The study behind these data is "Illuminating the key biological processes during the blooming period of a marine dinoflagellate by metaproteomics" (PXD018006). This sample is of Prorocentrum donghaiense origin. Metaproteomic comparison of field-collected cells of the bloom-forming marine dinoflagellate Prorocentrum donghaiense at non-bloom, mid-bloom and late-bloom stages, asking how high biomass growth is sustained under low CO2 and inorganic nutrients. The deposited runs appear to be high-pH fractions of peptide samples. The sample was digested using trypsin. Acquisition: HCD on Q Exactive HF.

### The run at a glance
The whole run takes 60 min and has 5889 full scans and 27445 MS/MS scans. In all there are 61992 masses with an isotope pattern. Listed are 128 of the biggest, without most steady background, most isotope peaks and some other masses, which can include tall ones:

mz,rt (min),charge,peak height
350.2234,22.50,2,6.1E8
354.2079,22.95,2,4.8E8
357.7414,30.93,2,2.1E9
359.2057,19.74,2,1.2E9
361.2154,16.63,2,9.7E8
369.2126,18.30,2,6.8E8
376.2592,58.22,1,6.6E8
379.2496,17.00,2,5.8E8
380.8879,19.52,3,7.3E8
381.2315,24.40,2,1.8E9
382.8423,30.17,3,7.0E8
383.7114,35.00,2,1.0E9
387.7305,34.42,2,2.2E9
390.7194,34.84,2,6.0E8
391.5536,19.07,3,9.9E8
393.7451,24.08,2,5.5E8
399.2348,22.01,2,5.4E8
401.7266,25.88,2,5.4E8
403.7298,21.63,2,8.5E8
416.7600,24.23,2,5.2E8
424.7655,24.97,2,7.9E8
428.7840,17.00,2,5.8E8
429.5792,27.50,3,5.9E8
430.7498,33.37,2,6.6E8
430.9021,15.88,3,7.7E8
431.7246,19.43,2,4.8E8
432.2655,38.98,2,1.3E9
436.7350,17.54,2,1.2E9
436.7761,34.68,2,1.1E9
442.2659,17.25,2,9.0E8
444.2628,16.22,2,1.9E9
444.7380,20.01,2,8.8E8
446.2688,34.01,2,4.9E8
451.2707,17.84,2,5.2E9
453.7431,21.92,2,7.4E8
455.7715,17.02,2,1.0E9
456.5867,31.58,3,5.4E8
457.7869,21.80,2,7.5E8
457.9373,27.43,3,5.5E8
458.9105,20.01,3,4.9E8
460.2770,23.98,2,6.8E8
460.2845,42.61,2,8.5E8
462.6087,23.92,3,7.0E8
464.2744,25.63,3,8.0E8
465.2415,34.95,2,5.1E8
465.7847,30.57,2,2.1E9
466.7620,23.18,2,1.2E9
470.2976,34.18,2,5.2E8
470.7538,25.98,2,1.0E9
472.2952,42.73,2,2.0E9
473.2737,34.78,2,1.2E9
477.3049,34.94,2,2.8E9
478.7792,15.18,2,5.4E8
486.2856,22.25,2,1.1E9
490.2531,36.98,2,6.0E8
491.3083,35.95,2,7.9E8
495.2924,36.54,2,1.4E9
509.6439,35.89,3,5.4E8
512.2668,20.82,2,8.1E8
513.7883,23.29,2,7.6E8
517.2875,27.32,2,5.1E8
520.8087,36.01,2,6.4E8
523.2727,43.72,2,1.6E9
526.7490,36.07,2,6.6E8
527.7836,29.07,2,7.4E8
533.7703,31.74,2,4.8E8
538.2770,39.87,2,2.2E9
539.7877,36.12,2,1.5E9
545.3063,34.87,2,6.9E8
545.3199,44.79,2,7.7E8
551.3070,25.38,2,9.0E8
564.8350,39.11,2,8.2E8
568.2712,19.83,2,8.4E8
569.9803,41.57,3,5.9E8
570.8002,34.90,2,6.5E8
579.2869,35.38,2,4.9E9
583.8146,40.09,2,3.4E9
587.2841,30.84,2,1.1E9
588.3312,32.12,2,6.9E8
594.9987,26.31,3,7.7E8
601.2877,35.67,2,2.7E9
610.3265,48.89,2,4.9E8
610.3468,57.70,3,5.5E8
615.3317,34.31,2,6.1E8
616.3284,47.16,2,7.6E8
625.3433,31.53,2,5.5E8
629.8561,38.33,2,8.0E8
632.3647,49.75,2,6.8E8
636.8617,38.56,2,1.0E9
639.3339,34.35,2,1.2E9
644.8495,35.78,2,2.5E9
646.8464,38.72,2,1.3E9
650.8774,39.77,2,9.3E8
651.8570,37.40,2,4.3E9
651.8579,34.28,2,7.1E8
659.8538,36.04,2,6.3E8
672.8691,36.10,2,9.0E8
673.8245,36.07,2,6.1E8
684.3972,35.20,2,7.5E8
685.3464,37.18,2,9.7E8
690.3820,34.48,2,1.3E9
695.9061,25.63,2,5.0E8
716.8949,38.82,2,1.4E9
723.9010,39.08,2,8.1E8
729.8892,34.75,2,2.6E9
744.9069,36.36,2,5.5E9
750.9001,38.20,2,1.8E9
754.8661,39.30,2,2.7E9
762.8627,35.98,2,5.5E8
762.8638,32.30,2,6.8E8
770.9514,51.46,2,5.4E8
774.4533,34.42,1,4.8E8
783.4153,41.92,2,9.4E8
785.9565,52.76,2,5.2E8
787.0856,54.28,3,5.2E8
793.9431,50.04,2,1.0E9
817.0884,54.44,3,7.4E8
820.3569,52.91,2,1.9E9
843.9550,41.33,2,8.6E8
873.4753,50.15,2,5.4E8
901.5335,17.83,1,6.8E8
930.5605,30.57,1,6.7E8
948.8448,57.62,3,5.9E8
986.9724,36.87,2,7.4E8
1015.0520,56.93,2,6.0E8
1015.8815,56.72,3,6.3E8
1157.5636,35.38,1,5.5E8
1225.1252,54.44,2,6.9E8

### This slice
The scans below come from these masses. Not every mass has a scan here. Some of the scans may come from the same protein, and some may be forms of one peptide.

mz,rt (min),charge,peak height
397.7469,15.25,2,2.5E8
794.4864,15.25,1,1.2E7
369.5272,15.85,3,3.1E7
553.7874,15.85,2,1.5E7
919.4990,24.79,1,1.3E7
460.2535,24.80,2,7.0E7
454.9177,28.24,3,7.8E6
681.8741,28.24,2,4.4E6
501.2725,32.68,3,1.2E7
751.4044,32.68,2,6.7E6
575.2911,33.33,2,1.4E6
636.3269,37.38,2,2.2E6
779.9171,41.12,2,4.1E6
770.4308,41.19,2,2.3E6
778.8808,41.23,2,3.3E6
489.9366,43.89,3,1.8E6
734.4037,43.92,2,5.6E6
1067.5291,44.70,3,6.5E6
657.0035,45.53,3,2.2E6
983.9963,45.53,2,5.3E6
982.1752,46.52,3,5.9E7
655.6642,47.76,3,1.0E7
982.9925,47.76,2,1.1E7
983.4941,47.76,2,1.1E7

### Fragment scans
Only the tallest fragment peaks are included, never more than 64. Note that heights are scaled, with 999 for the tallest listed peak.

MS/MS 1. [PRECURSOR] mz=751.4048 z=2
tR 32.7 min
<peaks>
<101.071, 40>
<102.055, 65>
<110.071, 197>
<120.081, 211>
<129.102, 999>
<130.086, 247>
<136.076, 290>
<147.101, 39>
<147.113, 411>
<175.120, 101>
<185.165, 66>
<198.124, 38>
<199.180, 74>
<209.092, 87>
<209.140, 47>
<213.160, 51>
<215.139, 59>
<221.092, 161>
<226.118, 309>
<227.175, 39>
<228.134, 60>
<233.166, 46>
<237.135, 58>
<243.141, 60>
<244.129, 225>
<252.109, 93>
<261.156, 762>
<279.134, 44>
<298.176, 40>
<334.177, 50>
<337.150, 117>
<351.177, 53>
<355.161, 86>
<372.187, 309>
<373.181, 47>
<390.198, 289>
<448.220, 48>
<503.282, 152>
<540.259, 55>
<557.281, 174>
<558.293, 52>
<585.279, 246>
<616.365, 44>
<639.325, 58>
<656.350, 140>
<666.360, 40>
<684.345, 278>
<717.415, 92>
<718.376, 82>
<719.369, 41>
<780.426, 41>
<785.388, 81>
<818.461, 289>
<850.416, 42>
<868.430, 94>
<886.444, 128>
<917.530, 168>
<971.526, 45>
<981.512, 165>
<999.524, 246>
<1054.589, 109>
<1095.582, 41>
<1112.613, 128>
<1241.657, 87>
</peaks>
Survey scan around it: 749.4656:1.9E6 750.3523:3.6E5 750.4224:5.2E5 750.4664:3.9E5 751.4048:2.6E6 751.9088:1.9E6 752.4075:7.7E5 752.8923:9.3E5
First choice: YGLNHVTTLVEQK (0.99)
Fragment assignments:
imm(Q)	101.071
imm(E)	102.055
imm(H)	110.071
y1-H2O	129.102
y1-NH3	130.086
imm(Y)	136.076
y1	147.113
b2	221.092
b3	334.177
int. NHV	351.177
b4	448.220
y4	503.282
a5	557.281
b5	585.279
y5	616.365
a6	656.350
b6	684.345
y6	717.415
b7	785.388
y7	818.461
b8-H2O	868.430
b8	886.444
y8	917.530
a9	971.526
b9-H2O	981.512
b9	999.524
y9	1054.589

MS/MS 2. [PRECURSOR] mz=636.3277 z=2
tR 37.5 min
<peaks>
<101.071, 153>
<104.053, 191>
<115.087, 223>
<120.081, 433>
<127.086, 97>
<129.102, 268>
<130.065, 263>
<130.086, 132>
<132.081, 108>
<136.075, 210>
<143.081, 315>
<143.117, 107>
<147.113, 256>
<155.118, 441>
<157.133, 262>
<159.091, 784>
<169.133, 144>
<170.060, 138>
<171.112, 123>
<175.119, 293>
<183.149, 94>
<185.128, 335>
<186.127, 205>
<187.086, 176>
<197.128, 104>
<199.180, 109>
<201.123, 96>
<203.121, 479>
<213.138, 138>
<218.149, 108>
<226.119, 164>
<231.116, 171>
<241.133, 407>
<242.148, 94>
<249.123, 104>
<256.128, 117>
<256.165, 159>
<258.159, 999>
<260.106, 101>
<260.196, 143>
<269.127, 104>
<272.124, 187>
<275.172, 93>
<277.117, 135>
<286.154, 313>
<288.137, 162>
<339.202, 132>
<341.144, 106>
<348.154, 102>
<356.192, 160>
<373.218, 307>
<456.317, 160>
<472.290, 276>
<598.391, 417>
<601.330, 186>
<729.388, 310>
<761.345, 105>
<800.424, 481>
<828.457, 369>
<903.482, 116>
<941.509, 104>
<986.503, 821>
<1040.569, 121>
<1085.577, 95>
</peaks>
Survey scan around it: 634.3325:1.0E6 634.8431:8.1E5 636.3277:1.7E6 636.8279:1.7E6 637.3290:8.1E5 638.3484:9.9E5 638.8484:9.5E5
First choice: WVWAQEVPTR (0.99)
Fragment assignments:
imm(Q)	101.071
imm(W)	159.091
y1	175.119
a2	258.159
b2	286.154
y3-NH3	356.192
y3	373.218
y4	472.290
y5	601.330
y6	729.388
y7	800.424
y8	986.503
y9	1085.577

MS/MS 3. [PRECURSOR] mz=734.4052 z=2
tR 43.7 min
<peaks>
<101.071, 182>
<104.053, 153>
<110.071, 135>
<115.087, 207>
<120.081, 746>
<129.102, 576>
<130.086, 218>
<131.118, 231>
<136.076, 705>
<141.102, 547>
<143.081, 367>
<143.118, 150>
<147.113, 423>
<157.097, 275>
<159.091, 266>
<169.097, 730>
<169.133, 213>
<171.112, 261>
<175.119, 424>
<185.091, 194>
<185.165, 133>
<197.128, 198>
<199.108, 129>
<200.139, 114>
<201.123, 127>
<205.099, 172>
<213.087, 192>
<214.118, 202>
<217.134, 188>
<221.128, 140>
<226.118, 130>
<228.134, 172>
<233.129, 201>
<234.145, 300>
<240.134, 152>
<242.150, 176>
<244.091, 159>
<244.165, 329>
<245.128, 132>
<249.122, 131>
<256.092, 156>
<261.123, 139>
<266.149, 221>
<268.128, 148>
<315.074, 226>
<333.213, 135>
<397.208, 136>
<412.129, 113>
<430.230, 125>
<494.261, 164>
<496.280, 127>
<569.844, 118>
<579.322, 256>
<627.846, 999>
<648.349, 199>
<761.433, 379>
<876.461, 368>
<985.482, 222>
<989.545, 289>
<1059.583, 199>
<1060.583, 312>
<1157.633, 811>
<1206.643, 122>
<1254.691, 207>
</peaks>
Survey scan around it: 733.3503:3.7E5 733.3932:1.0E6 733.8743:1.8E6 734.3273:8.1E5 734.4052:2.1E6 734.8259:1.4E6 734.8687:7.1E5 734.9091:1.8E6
First choice: AAAPPALDLTMQLR (0.99)
Fragment assignments:
imm(Q)	101.071
imm(M)	104.053
a2	115.087
b2	143.081
y1	175.119
b3	214.118
int. AAP	240.134
int. APP	266.149
int. PALD	397.208
int. PPALD	494.261
y10 2+	579.322
y11 2+	627.846
y5	648.349
y6	761.433
y7	876.461
y8	989.545
y9	1060.583
y10	1157.633
y11	1254.691

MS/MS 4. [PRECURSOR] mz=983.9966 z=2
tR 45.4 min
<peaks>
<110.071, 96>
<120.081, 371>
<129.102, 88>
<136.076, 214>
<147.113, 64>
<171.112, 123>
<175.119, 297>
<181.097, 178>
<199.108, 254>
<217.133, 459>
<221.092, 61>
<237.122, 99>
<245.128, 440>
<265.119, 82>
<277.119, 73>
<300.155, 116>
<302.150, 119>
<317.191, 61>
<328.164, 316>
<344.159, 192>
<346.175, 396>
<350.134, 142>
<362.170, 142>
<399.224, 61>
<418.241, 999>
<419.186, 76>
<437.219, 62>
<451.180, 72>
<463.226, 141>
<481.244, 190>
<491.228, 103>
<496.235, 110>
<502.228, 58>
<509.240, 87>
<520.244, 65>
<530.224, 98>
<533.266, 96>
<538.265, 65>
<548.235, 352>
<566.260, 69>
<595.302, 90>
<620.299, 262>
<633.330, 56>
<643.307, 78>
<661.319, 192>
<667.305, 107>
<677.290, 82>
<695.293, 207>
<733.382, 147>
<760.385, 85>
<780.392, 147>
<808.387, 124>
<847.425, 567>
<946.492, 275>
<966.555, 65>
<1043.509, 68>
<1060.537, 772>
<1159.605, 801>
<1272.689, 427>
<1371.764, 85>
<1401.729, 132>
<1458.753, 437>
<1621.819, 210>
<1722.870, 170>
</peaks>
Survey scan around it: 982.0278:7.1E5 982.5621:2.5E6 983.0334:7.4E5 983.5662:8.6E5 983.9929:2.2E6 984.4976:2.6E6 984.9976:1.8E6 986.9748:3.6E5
First choice: FPTYGEIVNVNLSDGSVR (0.99)
Fragment assignments:
imm(F)	120.081
imm(Y)	136.076
int. PT-CO	171.112
y1	175.119
int. PT-H2O	181.097
int. PT	199.108
a2	217.133
int. YG	221.092
int. TY-CO	237.122
b2	245.128
int. TY	265.119
int. GEI	300.155
b3-H2O	328.164
int. PTY-H2O	344.159
b3	346.175
int. YGE	350.134
int. PTY	362.170
int. GEIV	399.224
y4	418.241
int. TYGE	451.180
a4	481.244
b4-H2O	491.228
b4	509.240
y5	533.266
a5	538.265
int. PTYGE	548.235
b5	566.260
y6	620.299
int. PTYGEI	661.319
b6-H2O	677.290
y7	733.382
a7	780.392
b7	808.387
y8	847.425
y9	946.492
y10-NH3	1043.509
y10	1060.537
y11	1159.605
y12	1272.689
y13	1401.729
y14	1458.753
y15	1621.819
y16	1722.870

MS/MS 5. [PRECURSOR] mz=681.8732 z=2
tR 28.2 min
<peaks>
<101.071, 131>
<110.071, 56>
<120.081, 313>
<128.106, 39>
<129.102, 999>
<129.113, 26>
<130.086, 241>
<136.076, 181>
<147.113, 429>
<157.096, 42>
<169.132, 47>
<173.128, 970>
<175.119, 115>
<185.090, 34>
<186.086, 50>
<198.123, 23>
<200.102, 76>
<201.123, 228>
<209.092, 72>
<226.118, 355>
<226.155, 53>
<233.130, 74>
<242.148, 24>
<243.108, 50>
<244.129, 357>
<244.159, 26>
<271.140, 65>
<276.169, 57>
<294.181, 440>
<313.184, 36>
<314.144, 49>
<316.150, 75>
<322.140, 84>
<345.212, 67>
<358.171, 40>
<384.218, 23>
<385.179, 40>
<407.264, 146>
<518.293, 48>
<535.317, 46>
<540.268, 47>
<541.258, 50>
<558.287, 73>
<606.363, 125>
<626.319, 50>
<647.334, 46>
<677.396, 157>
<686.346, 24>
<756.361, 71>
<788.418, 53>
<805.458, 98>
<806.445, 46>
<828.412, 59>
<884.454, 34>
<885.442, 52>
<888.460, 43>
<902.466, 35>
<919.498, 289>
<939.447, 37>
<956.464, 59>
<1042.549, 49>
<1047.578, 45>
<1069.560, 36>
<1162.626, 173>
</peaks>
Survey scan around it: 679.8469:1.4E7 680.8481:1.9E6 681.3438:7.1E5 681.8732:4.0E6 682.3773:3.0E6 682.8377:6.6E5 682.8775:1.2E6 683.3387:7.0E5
First choice: SIDKNQAAQLFK (0.99)
Fragment assignments:
imm(Q)	101.071
imm(F)	120.081
y1-H2O	129.102
y1-NH3	130.086
y1	147.113
a2	173.128
int. QA	200.102
b2	201.123
int. QL	242.148
int. NQ	243.108
int. DK	244.129
int. QAA	271.140
y2-H2O	276.169
y2	294.181
int. AQL	313.184
int. NQA	314.144
b3	316.150
int. DKN	358.171
int. NQAA	385.179
y3	407.264
y4-NH3	518.293
b5-NH3	541.258
b5	558.287
y5	606.363
y6	677.396
b6	686.346
y7	805.458
b8	828.412
y8-NH3	902.466
y8	919.498
b9-NH3	939.447
b10	1069.560
y10	1162.626

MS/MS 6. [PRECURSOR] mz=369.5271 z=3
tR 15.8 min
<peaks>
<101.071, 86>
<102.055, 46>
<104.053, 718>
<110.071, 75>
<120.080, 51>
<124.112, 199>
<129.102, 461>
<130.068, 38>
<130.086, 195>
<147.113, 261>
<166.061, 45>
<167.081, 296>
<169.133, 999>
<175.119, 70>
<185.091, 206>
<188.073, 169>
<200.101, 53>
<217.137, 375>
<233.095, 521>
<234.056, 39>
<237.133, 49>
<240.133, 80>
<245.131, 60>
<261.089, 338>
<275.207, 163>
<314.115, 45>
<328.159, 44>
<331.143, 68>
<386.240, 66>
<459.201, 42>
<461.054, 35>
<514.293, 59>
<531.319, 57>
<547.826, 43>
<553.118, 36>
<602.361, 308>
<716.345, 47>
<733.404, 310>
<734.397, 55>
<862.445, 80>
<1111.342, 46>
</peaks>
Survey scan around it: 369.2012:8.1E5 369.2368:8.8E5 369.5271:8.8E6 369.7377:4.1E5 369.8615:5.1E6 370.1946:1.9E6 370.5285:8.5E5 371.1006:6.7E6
First choice: LMEMAQQKK (0.99)
Fragment assignments:
imm(Q)	101.071
imm(E)	102.055
imm(M)	104.053
y1-H2O	129.102
y1-NH3	130.086
y1	147.113
a2	217.137
b2	245.131
y2	275.207
int. AQQ	328.159
int. MAQ	331.143
y3-NH3	386.240
int. MAQQ	459.201
y4-NH3	514.293
y4	531.319
y5	602.361
y6	733.404
y7	862.445

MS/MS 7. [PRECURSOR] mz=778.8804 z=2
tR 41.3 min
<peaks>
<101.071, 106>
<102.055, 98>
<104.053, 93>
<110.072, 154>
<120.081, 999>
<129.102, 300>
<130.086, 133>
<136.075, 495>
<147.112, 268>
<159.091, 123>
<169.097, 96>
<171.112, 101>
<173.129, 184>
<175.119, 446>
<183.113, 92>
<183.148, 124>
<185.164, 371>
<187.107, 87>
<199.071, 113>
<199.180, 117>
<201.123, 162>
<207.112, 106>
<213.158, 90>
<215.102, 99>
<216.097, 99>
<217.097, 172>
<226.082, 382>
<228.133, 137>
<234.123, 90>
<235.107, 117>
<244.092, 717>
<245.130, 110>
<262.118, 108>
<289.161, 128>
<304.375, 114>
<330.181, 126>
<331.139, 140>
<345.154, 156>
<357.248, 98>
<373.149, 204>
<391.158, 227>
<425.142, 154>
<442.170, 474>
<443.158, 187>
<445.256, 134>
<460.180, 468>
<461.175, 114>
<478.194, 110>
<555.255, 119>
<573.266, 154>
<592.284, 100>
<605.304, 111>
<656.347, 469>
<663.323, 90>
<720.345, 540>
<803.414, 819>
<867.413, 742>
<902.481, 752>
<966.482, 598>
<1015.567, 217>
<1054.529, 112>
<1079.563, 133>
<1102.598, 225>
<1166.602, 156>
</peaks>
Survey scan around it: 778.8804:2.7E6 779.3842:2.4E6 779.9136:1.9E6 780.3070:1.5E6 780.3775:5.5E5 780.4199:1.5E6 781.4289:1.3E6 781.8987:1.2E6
First choice: ENFSIVFGAM[Oxidation]GVNR (0.99)
Fragment assignments:
a1	102.055
imm(M)	104.053
imm(F)	120.081
int. SI-CO	173.129
y1	175.119
int. SI-H2O	183.113
int. IV-CO	185.164
int. SI	201.123
int. FS-CO	207.112
int. IV	213.158
a2	216.097
int. FS-H2O	217.097
b2-H2O	226.082
int. NF-CO	234.123
int. FS	235.107
b2	244.092
int. NF	262.118
y2	289.161
b3-H2O	373.149
b3	391.158
y4	445.256
b4-H2O	460.180
b4	478.194
b5-H2O	573.266
y5	592.284
y7-CH4SO	656.347
y6	663.323
y7	720.345
y8-CH4SO	803.414
y8	867.413
y9-CH4SO	902.481
y9	966.482
y10-CH4SO	1015.567
y10	1079.563
y11-CH4SO	1102.598
y11	1166.602

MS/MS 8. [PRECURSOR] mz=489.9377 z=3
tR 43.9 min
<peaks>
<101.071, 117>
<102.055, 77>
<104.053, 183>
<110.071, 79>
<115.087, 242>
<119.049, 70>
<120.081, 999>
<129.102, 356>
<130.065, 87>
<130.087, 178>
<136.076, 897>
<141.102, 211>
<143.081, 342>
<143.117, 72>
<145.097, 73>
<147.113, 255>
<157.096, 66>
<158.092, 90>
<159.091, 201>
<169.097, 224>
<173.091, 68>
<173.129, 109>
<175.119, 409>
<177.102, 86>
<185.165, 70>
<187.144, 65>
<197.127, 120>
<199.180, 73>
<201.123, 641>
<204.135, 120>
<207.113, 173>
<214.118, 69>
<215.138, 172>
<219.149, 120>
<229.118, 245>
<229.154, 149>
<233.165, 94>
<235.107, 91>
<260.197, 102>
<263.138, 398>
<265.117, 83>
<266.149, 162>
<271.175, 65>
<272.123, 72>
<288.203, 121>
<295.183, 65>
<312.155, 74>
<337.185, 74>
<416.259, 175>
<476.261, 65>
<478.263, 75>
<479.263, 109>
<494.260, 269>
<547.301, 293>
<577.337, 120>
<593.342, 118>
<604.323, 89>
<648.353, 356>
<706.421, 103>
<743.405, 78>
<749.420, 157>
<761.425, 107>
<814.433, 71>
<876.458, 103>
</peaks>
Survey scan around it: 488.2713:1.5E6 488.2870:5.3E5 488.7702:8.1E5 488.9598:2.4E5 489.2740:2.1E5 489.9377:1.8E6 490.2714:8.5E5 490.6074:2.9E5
Same neutral mass as scan 3, at another charge and at about the same time. The peaks in common include scan 3's b2, b3, y1, y5, y6 and y7.
First choice: AAAPPALDLTMQLR (0.99)
Fragment assignments:
imm(Q)	101.071
imm(M)	104.053
a2	115.087
b2	143.081
y1-NH3	158.092
y1	175.119
b3	214.118
int. APP	266.149
y2-NH3	271.175
y2	288.203
int. AAPP	337.185
y3	416.259
b6	479.263
int. PPALD	494.260
y4	547.301
y5	648.353
y6	761.425
y7	876.458

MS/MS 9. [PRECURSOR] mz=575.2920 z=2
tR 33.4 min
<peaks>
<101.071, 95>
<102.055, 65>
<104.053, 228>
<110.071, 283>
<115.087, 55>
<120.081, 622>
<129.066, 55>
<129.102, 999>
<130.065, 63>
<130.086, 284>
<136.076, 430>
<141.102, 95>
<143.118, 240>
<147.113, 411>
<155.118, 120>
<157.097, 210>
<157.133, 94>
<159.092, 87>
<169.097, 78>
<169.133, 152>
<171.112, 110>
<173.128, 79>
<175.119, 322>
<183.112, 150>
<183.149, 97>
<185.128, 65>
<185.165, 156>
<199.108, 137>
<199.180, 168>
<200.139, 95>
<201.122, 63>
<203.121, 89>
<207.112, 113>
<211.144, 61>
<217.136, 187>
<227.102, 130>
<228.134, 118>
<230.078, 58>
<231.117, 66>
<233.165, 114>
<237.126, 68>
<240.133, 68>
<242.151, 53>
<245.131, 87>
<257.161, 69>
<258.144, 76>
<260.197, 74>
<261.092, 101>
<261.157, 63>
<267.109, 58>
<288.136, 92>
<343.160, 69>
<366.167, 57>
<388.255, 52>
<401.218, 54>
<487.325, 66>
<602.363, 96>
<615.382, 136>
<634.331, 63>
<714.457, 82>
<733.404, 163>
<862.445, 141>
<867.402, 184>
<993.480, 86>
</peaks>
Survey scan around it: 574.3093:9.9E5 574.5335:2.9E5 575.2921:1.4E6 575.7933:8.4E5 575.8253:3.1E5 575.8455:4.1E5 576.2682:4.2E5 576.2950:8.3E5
Relative to scan 6, the neutral mass is about 43.01 Da heavier. Shared peaks include that scan's y1, y5, y6 and y7. Moved by the same mass: scan 6's b2 to 288.136.
First choice: [Carbamyl]-LMEMAQQKK (0.85)
Fragment assignments:
imm(Q)	101.071
imm(E)	102.055
imm(M)	104.053
a1	129.102
y1-NH3	130.086
y1	147.113
b1	157.097
b2	288.136
y5	602.363
y6	733.404
y7	862.445
y8	993.480

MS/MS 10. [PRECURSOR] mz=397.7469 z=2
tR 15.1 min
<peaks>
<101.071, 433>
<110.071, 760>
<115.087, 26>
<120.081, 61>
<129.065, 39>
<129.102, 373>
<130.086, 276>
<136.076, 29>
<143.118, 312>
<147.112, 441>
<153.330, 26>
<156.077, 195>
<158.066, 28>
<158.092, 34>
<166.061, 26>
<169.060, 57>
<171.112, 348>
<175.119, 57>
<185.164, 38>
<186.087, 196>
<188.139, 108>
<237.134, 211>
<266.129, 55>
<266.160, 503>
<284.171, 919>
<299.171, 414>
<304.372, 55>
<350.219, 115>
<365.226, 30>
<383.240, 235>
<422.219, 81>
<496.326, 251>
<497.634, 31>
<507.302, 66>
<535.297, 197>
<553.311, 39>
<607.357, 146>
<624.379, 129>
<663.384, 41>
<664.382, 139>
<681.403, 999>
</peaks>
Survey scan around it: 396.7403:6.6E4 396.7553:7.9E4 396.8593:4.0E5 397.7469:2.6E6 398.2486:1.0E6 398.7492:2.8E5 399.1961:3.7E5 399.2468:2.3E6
First choice: LGQLVHK (0.99)
Fragment assignments:
imm(Q)	101.071
imm(H)	110.071
y1-H2O	129.102
y1-NH3	130.086
a2	143.118
y1	147.112
int. GQ-CO	158.092
b2	171.112
int. GQ	186.087
int. VH	237.134
y2-H2O	266.160
y2	284.171
b3	299.171
int. LVH	350.219
y3-H2O	365.226
y3	383.240
y4	496.326
y5-NH3	607.357
y5	624.379
y6-NH3	664.382
y6	681.403

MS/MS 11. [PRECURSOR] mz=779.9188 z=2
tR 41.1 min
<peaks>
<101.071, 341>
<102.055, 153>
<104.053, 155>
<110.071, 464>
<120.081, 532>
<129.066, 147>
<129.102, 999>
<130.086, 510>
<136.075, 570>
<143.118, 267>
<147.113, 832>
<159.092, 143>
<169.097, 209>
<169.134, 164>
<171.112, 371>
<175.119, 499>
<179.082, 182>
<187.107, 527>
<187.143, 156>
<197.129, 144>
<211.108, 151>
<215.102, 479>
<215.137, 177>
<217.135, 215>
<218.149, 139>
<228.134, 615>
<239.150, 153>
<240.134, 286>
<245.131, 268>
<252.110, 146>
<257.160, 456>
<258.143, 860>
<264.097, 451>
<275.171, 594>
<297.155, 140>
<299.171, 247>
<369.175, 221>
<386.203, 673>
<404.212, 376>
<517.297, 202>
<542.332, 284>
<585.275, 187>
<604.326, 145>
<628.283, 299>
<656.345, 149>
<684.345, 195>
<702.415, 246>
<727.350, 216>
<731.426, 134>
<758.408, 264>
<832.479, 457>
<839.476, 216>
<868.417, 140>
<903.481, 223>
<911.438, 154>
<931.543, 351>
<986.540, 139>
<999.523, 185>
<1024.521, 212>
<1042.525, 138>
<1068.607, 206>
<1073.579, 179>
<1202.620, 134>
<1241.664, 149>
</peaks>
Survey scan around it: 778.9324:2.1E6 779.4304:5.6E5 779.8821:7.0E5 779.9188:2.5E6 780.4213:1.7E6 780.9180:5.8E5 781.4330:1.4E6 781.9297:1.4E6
First choice: [Carbamyl]-YGLNHVTTLIEQK (0.85)
Fragment assignments:
imm(Q)	101.071
imm(E)	102.055
imm(H)	110.071
y1-H2O	129.102
y1-NH3	130.086
imm(Y)	136.075
int. GL-CO	143.118
y1	147.113
int. GL	171.112
a1	179.082
int. TL-CO	187.143
int. TL-H2O	197.129
int. TL	215.137
int. LN	228.134
int. NH	252.110
y2-H2O	257.160
y2-NH3	258.143
b2	264.097
y2	275.171
y3-H2O	386.203
y3	404.212
y4	517.297
b5	628.283
b6	727.350
y6	731.426
y7	832.479
b8-H2O	911.438
y8	931.543
b9-H2O	1024.521
b9	1042.525
y9	1068.607

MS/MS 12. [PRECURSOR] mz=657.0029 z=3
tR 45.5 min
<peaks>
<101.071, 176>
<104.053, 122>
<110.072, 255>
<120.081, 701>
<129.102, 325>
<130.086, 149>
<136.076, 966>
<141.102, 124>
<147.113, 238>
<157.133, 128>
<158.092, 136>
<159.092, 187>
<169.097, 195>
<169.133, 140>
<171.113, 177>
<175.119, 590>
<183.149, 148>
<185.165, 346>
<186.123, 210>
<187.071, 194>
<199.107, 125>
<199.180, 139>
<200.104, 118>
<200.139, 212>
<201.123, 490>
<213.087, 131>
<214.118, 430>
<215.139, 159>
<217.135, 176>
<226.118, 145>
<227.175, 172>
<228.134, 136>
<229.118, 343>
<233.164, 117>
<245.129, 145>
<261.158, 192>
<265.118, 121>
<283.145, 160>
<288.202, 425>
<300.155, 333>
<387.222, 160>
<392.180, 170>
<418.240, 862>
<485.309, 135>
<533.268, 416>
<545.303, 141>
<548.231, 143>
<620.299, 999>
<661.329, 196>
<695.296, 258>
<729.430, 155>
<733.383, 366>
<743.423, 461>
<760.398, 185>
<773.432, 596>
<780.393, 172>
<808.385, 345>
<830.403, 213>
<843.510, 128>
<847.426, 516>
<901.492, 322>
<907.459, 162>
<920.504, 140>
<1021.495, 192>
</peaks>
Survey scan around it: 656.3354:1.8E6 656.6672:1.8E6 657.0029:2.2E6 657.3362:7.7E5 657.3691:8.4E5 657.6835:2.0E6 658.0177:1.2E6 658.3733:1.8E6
First choice: FPTYGEIVNVNLSDGSVR at M+2 (0.99)
Fragment assignments:
imm(F)	120.081
imm(Y)	136.076
y1-NH3	158.092
int. PT-CO	171.113
y1	175.119
int. VN-CO	186.123
int. GE	187.071
int. PT	199.107
int. NL-CO	200.139
int. LS	201.123
int. VN	214.118
a2	217.135
int. NL	228.134
b2	245.129
int. TY	265.118
int. GEI	300.155
y4	418.240
y5	533.268
int. PTYGE	548.231
y6	620.299
b6	695.296
y7	733.383
a7	780.393
b7	808.385
y8-NH3	830.403
y8	847.426
b8	907.459
b9	1021.495

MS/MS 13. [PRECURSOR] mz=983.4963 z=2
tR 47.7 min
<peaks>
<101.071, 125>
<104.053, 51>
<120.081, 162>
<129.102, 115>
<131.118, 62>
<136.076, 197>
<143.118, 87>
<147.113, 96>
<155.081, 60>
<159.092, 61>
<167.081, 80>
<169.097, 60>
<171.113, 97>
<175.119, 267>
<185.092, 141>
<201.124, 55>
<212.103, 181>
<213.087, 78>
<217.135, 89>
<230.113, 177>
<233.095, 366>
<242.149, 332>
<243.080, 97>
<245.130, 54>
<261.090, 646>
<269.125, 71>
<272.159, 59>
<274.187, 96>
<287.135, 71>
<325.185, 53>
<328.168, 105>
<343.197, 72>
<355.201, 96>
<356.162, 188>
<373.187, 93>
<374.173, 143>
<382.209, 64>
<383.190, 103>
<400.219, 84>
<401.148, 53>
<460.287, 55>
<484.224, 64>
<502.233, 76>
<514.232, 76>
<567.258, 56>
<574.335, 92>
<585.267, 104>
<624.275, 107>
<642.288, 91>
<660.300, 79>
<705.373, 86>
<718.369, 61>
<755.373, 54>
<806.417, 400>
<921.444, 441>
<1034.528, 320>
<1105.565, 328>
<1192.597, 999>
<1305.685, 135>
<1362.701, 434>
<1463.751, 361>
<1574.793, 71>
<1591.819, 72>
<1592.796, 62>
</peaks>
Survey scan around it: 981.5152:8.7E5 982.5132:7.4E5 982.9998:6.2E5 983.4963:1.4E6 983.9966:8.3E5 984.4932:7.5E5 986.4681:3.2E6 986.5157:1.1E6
First choice: EMIQTGISAIDTMNSVVR at M+1 (0.99)
Fragment assignments:
imm(Q)	101.071
imm(M)	104.053
int. GI-CO	143.118
int. GI	171.113
y1	175.119
int. IS	201.124
int. QT-H2O	212.103
int. MI-CO	217.135
int. QT	230.113
a2	233.095
int. IQ	242.149
b2-H2O	243.080
int. MI	245.130
b2	261.090
int. QTG-H2O	269.125
int. TGI	272.159
y2	274.187
int. QTG	287.135
int. IQT-H2O	325.185
int. IQT	343.197
b3-H2O	356.162
int. MIQ	373.187
b3	374.173
int. IQTG	400.219
y4	460.287
b4-H2O	484.224
b4	502.233
y5	574.335
b5-H2O	585.267
b6-H2O	642.288
b6	660.300
y6	705.373
b7-H2O	755.373
y7	806.417
y8	921.444
y9	1034.528
y10	1105.565
y11	1192.597
y12	1305.685
y13	1362.701
y14	1463.751
y15-NH3	1574.793
y15	1591.819

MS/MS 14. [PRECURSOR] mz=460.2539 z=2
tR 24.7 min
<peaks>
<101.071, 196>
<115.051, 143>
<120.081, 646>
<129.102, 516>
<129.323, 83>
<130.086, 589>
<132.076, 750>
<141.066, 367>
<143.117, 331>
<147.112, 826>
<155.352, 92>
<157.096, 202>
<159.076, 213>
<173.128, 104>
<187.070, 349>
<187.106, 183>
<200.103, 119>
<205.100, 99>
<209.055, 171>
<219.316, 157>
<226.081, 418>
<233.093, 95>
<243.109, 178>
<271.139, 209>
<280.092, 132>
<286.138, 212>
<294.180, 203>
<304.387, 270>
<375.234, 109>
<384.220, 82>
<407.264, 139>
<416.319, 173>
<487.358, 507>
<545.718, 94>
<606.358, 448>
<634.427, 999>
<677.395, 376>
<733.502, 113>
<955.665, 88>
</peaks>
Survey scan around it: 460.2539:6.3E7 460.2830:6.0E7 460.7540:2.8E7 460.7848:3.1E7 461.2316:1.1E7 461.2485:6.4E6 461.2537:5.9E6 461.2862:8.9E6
Compared with scan 5, this peptide measures about 443.24 Da lighter. Shared peaks include scan 5's y1, y2, y3, y5 and y6. Moved by the same mass: scan 5's b6 to 243.109 (b2 here).
First choice: NQAAQLFK (0.99)
Fragment assignments:
imm(Q)	101.071
imm(F)	120.081
y1-H2O	129.102
y1-NH3	130.086
y1	147.112
b2-NH3	226.081
b2	243.109
int. QAA	271.139
y2	294.180
int. AAQL	384.220
y3	407.264
y5	606.358
y6	677.395

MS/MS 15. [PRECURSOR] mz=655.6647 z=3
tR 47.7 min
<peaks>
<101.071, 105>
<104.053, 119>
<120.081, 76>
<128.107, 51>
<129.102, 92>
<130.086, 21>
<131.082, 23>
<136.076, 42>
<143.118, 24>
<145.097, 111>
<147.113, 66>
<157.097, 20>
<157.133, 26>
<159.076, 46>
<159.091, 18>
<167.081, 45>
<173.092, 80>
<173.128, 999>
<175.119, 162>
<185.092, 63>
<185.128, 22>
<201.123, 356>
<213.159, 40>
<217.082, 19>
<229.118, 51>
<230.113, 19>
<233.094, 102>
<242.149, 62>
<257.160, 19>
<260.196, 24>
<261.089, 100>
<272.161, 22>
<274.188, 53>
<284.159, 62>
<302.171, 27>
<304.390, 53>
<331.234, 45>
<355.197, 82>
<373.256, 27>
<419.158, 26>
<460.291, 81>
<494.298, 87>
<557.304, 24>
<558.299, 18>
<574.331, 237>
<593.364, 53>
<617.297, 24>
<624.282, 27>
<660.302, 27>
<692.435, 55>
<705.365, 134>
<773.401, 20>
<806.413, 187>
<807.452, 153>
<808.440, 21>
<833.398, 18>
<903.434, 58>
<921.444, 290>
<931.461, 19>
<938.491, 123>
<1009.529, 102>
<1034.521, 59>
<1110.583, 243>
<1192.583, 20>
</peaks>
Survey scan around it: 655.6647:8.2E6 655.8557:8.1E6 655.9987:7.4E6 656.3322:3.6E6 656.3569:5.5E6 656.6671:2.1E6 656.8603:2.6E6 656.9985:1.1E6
First choice: EMIQTGISAIDTMNSVVR (0.99)
Fragment assignments:
imm(Q)	101.071
imm(M)	104.053
y1	175.119
a2	233.094
y2-NH3	257.160
b2	261.089
int. TGI	272.161
y2	274.188
y3	373.256
y4	460.291
y5-NH3	557.304
y5	574.331
b6	660.302
y6	705.365
b7	773.401
y7	806.413
y8-H2O	903.434
y8	921.444
b9	931.461
y9	1034.521
y11	1192.583
Apparently also in the isolation window: TVTAMDVVYALK [z=2] - y1 147.113, b2 201.123, y2 260.196, b3 302.171, y3 331.234, y4 494.298, y5 593.364, y6 692.435, y10 1110.583

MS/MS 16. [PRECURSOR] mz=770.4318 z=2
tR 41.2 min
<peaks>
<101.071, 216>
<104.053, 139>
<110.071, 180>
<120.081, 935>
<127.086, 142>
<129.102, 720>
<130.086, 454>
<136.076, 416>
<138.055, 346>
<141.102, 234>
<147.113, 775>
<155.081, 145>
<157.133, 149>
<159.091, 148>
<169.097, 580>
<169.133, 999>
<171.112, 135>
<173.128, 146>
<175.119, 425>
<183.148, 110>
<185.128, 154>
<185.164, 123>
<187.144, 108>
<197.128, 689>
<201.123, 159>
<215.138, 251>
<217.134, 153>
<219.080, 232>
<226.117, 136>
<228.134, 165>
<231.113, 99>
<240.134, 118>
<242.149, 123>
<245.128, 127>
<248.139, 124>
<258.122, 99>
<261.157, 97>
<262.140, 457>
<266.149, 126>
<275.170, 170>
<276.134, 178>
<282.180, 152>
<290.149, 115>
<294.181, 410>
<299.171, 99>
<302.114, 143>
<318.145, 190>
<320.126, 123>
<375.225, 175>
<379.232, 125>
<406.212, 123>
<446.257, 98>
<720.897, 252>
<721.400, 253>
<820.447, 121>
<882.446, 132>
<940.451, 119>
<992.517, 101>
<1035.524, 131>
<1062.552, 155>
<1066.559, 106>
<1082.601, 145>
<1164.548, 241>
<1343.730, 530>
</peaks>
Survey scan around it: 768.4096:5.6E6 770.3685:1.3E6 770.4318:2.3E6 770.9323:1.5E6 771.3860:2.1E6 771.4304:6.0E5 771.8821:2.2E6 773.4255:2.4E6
First choice: VPPAINQFNLAIDK (0.99)
Fragment assignments:
imm(Q)	101.071
imm(F)	120.081
y1-H2O	129.102
y1-NH3	130.086
y1	147.113
a2	169.133
b2	197.128
y2	262.140
int. PPA	266.149
int. PAI	282.180
b3	294.181
int. AIN	299.171
y3	375.225
int. PPAI	379.232
y4	446.257
y13 2+	720.897
y13 2+ isotope	721.400
y7	820.447
y9	1062.552
y12	1343.730

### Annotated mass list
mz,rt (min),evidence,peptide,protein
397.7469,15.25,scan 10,LGQLVHK,60S ribosomal protein L7a (A0ABN9XV50)
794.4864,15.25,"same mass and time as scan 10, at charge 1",LGQLVHK,60S ribosomal protein L7a (A0ABN9XV50)
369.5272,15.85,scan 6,LMEMAQQKK,60S ribosomal protein L7a (A0ABN9XV50)
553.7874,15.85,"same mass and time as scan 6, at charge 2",LMEMAQQKK,60S ribosomal protein L7a (A0ABN9XV50)
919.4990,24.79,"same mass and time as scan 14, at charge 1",NQAAQLFK,60S ribosomal protein L7a (A0ABN9XV50)
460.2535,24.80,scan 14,NQAAQLFK,60S ribosomal protein L7a (A0ABN9XV50)
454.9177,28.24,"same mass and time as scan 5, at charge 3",SIDKNQAAQLFK,a variant or close relative of 60S ribosomal protein L7a (A0ABN9XV50)
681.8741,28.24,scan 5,SIDKNQAAQLFK,a variant or close relative of 60S ribosomal protein L7a (A0ABN9XV50)
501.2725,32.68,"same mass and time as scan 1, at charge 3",YGLNHVTTLVEQK,a variant or close relative of 60S ribosomal protein L7a (A0ABN9XV50)
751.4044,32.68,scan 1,YGLNHVTTLVEQK,a variant or close relative of 60S ribosomal protein L7a (A0ABN9XV50)
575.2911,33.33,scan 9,[Carbamyl]-LMEMAQQKK,60S ribosomal protein L7a (A0ABN9XV50)
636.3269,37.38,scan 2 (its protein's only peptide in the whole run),WVWAQEVPTR,Uncharacterized protein (A0ABN9PN49) (rests on one peptide)
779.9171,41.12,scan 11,[Carbamyl]-YGLNHVTTLIEQK,60S ribosomal protein L7a (A0ABN9XV50)
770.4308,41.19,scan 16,VPPAINQFNLAIDK,60S ribosomal protein L7a (A0ABN9XV50)
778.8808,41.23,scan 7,ENFSIVFGAM[Oxidation]GVNR,Vacuolar proton pump subunit B (A0ABN9YG72)
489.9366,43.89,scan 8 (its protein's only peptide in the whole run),AAAPPALDLTMQLR,Uncharacterized protein (A0ABN9XRI3) (rests on one peptide)
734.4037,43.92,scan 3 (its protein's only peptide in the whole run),AAAPPALDLTMQLR,Uncharacterized protein (A0ABN9XRI3) (rests on one peptide)
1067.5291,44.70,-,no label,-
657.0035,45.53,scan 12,FPTYGEIVNVNLSDGSVR at M+2,Vacuolar proton pump subunit B (A0ABN9YG72)
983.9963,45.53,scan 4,FPTYGEIVNVNLSDGSVR,Vacuolar proton pump subunit B (A0ABN9YG72)
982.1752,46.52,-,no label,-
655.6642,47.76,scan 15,EMIQTGISAIDTMNSVVR,Vacuolar proton pump subunit B (A0ABN9YG72)
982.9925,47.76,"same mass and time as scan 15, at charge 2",EMIQTGISAIDTMNSVVR,Vacuolar proton pump subunit B (A0ABN9YG72)
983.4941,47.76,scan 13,EMIQTGISAIDTMNSVVR at M+1,Vacuolar proton pump subunit B (A0ABN9YG72)

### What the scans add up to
- Scans 1, 5, 6, 9, 10, 11, 14 and 16: 7 peptides of 60S ribosomal protein L7a (PCOR1329_LOCUS79652, A0ABN9XV50, Prorocentrum cordatum) or of its close relatives.
- Scans 4, 7, 12, 13 and 15: 3 peptides of Vacuolar proton pump subunit B (PCOR1329_LOCUS85538, A0ABN9YG72, Prorocentrum cordatum). These scans cover residues 40-57, 143-160 and 199-212 of its 493 residues.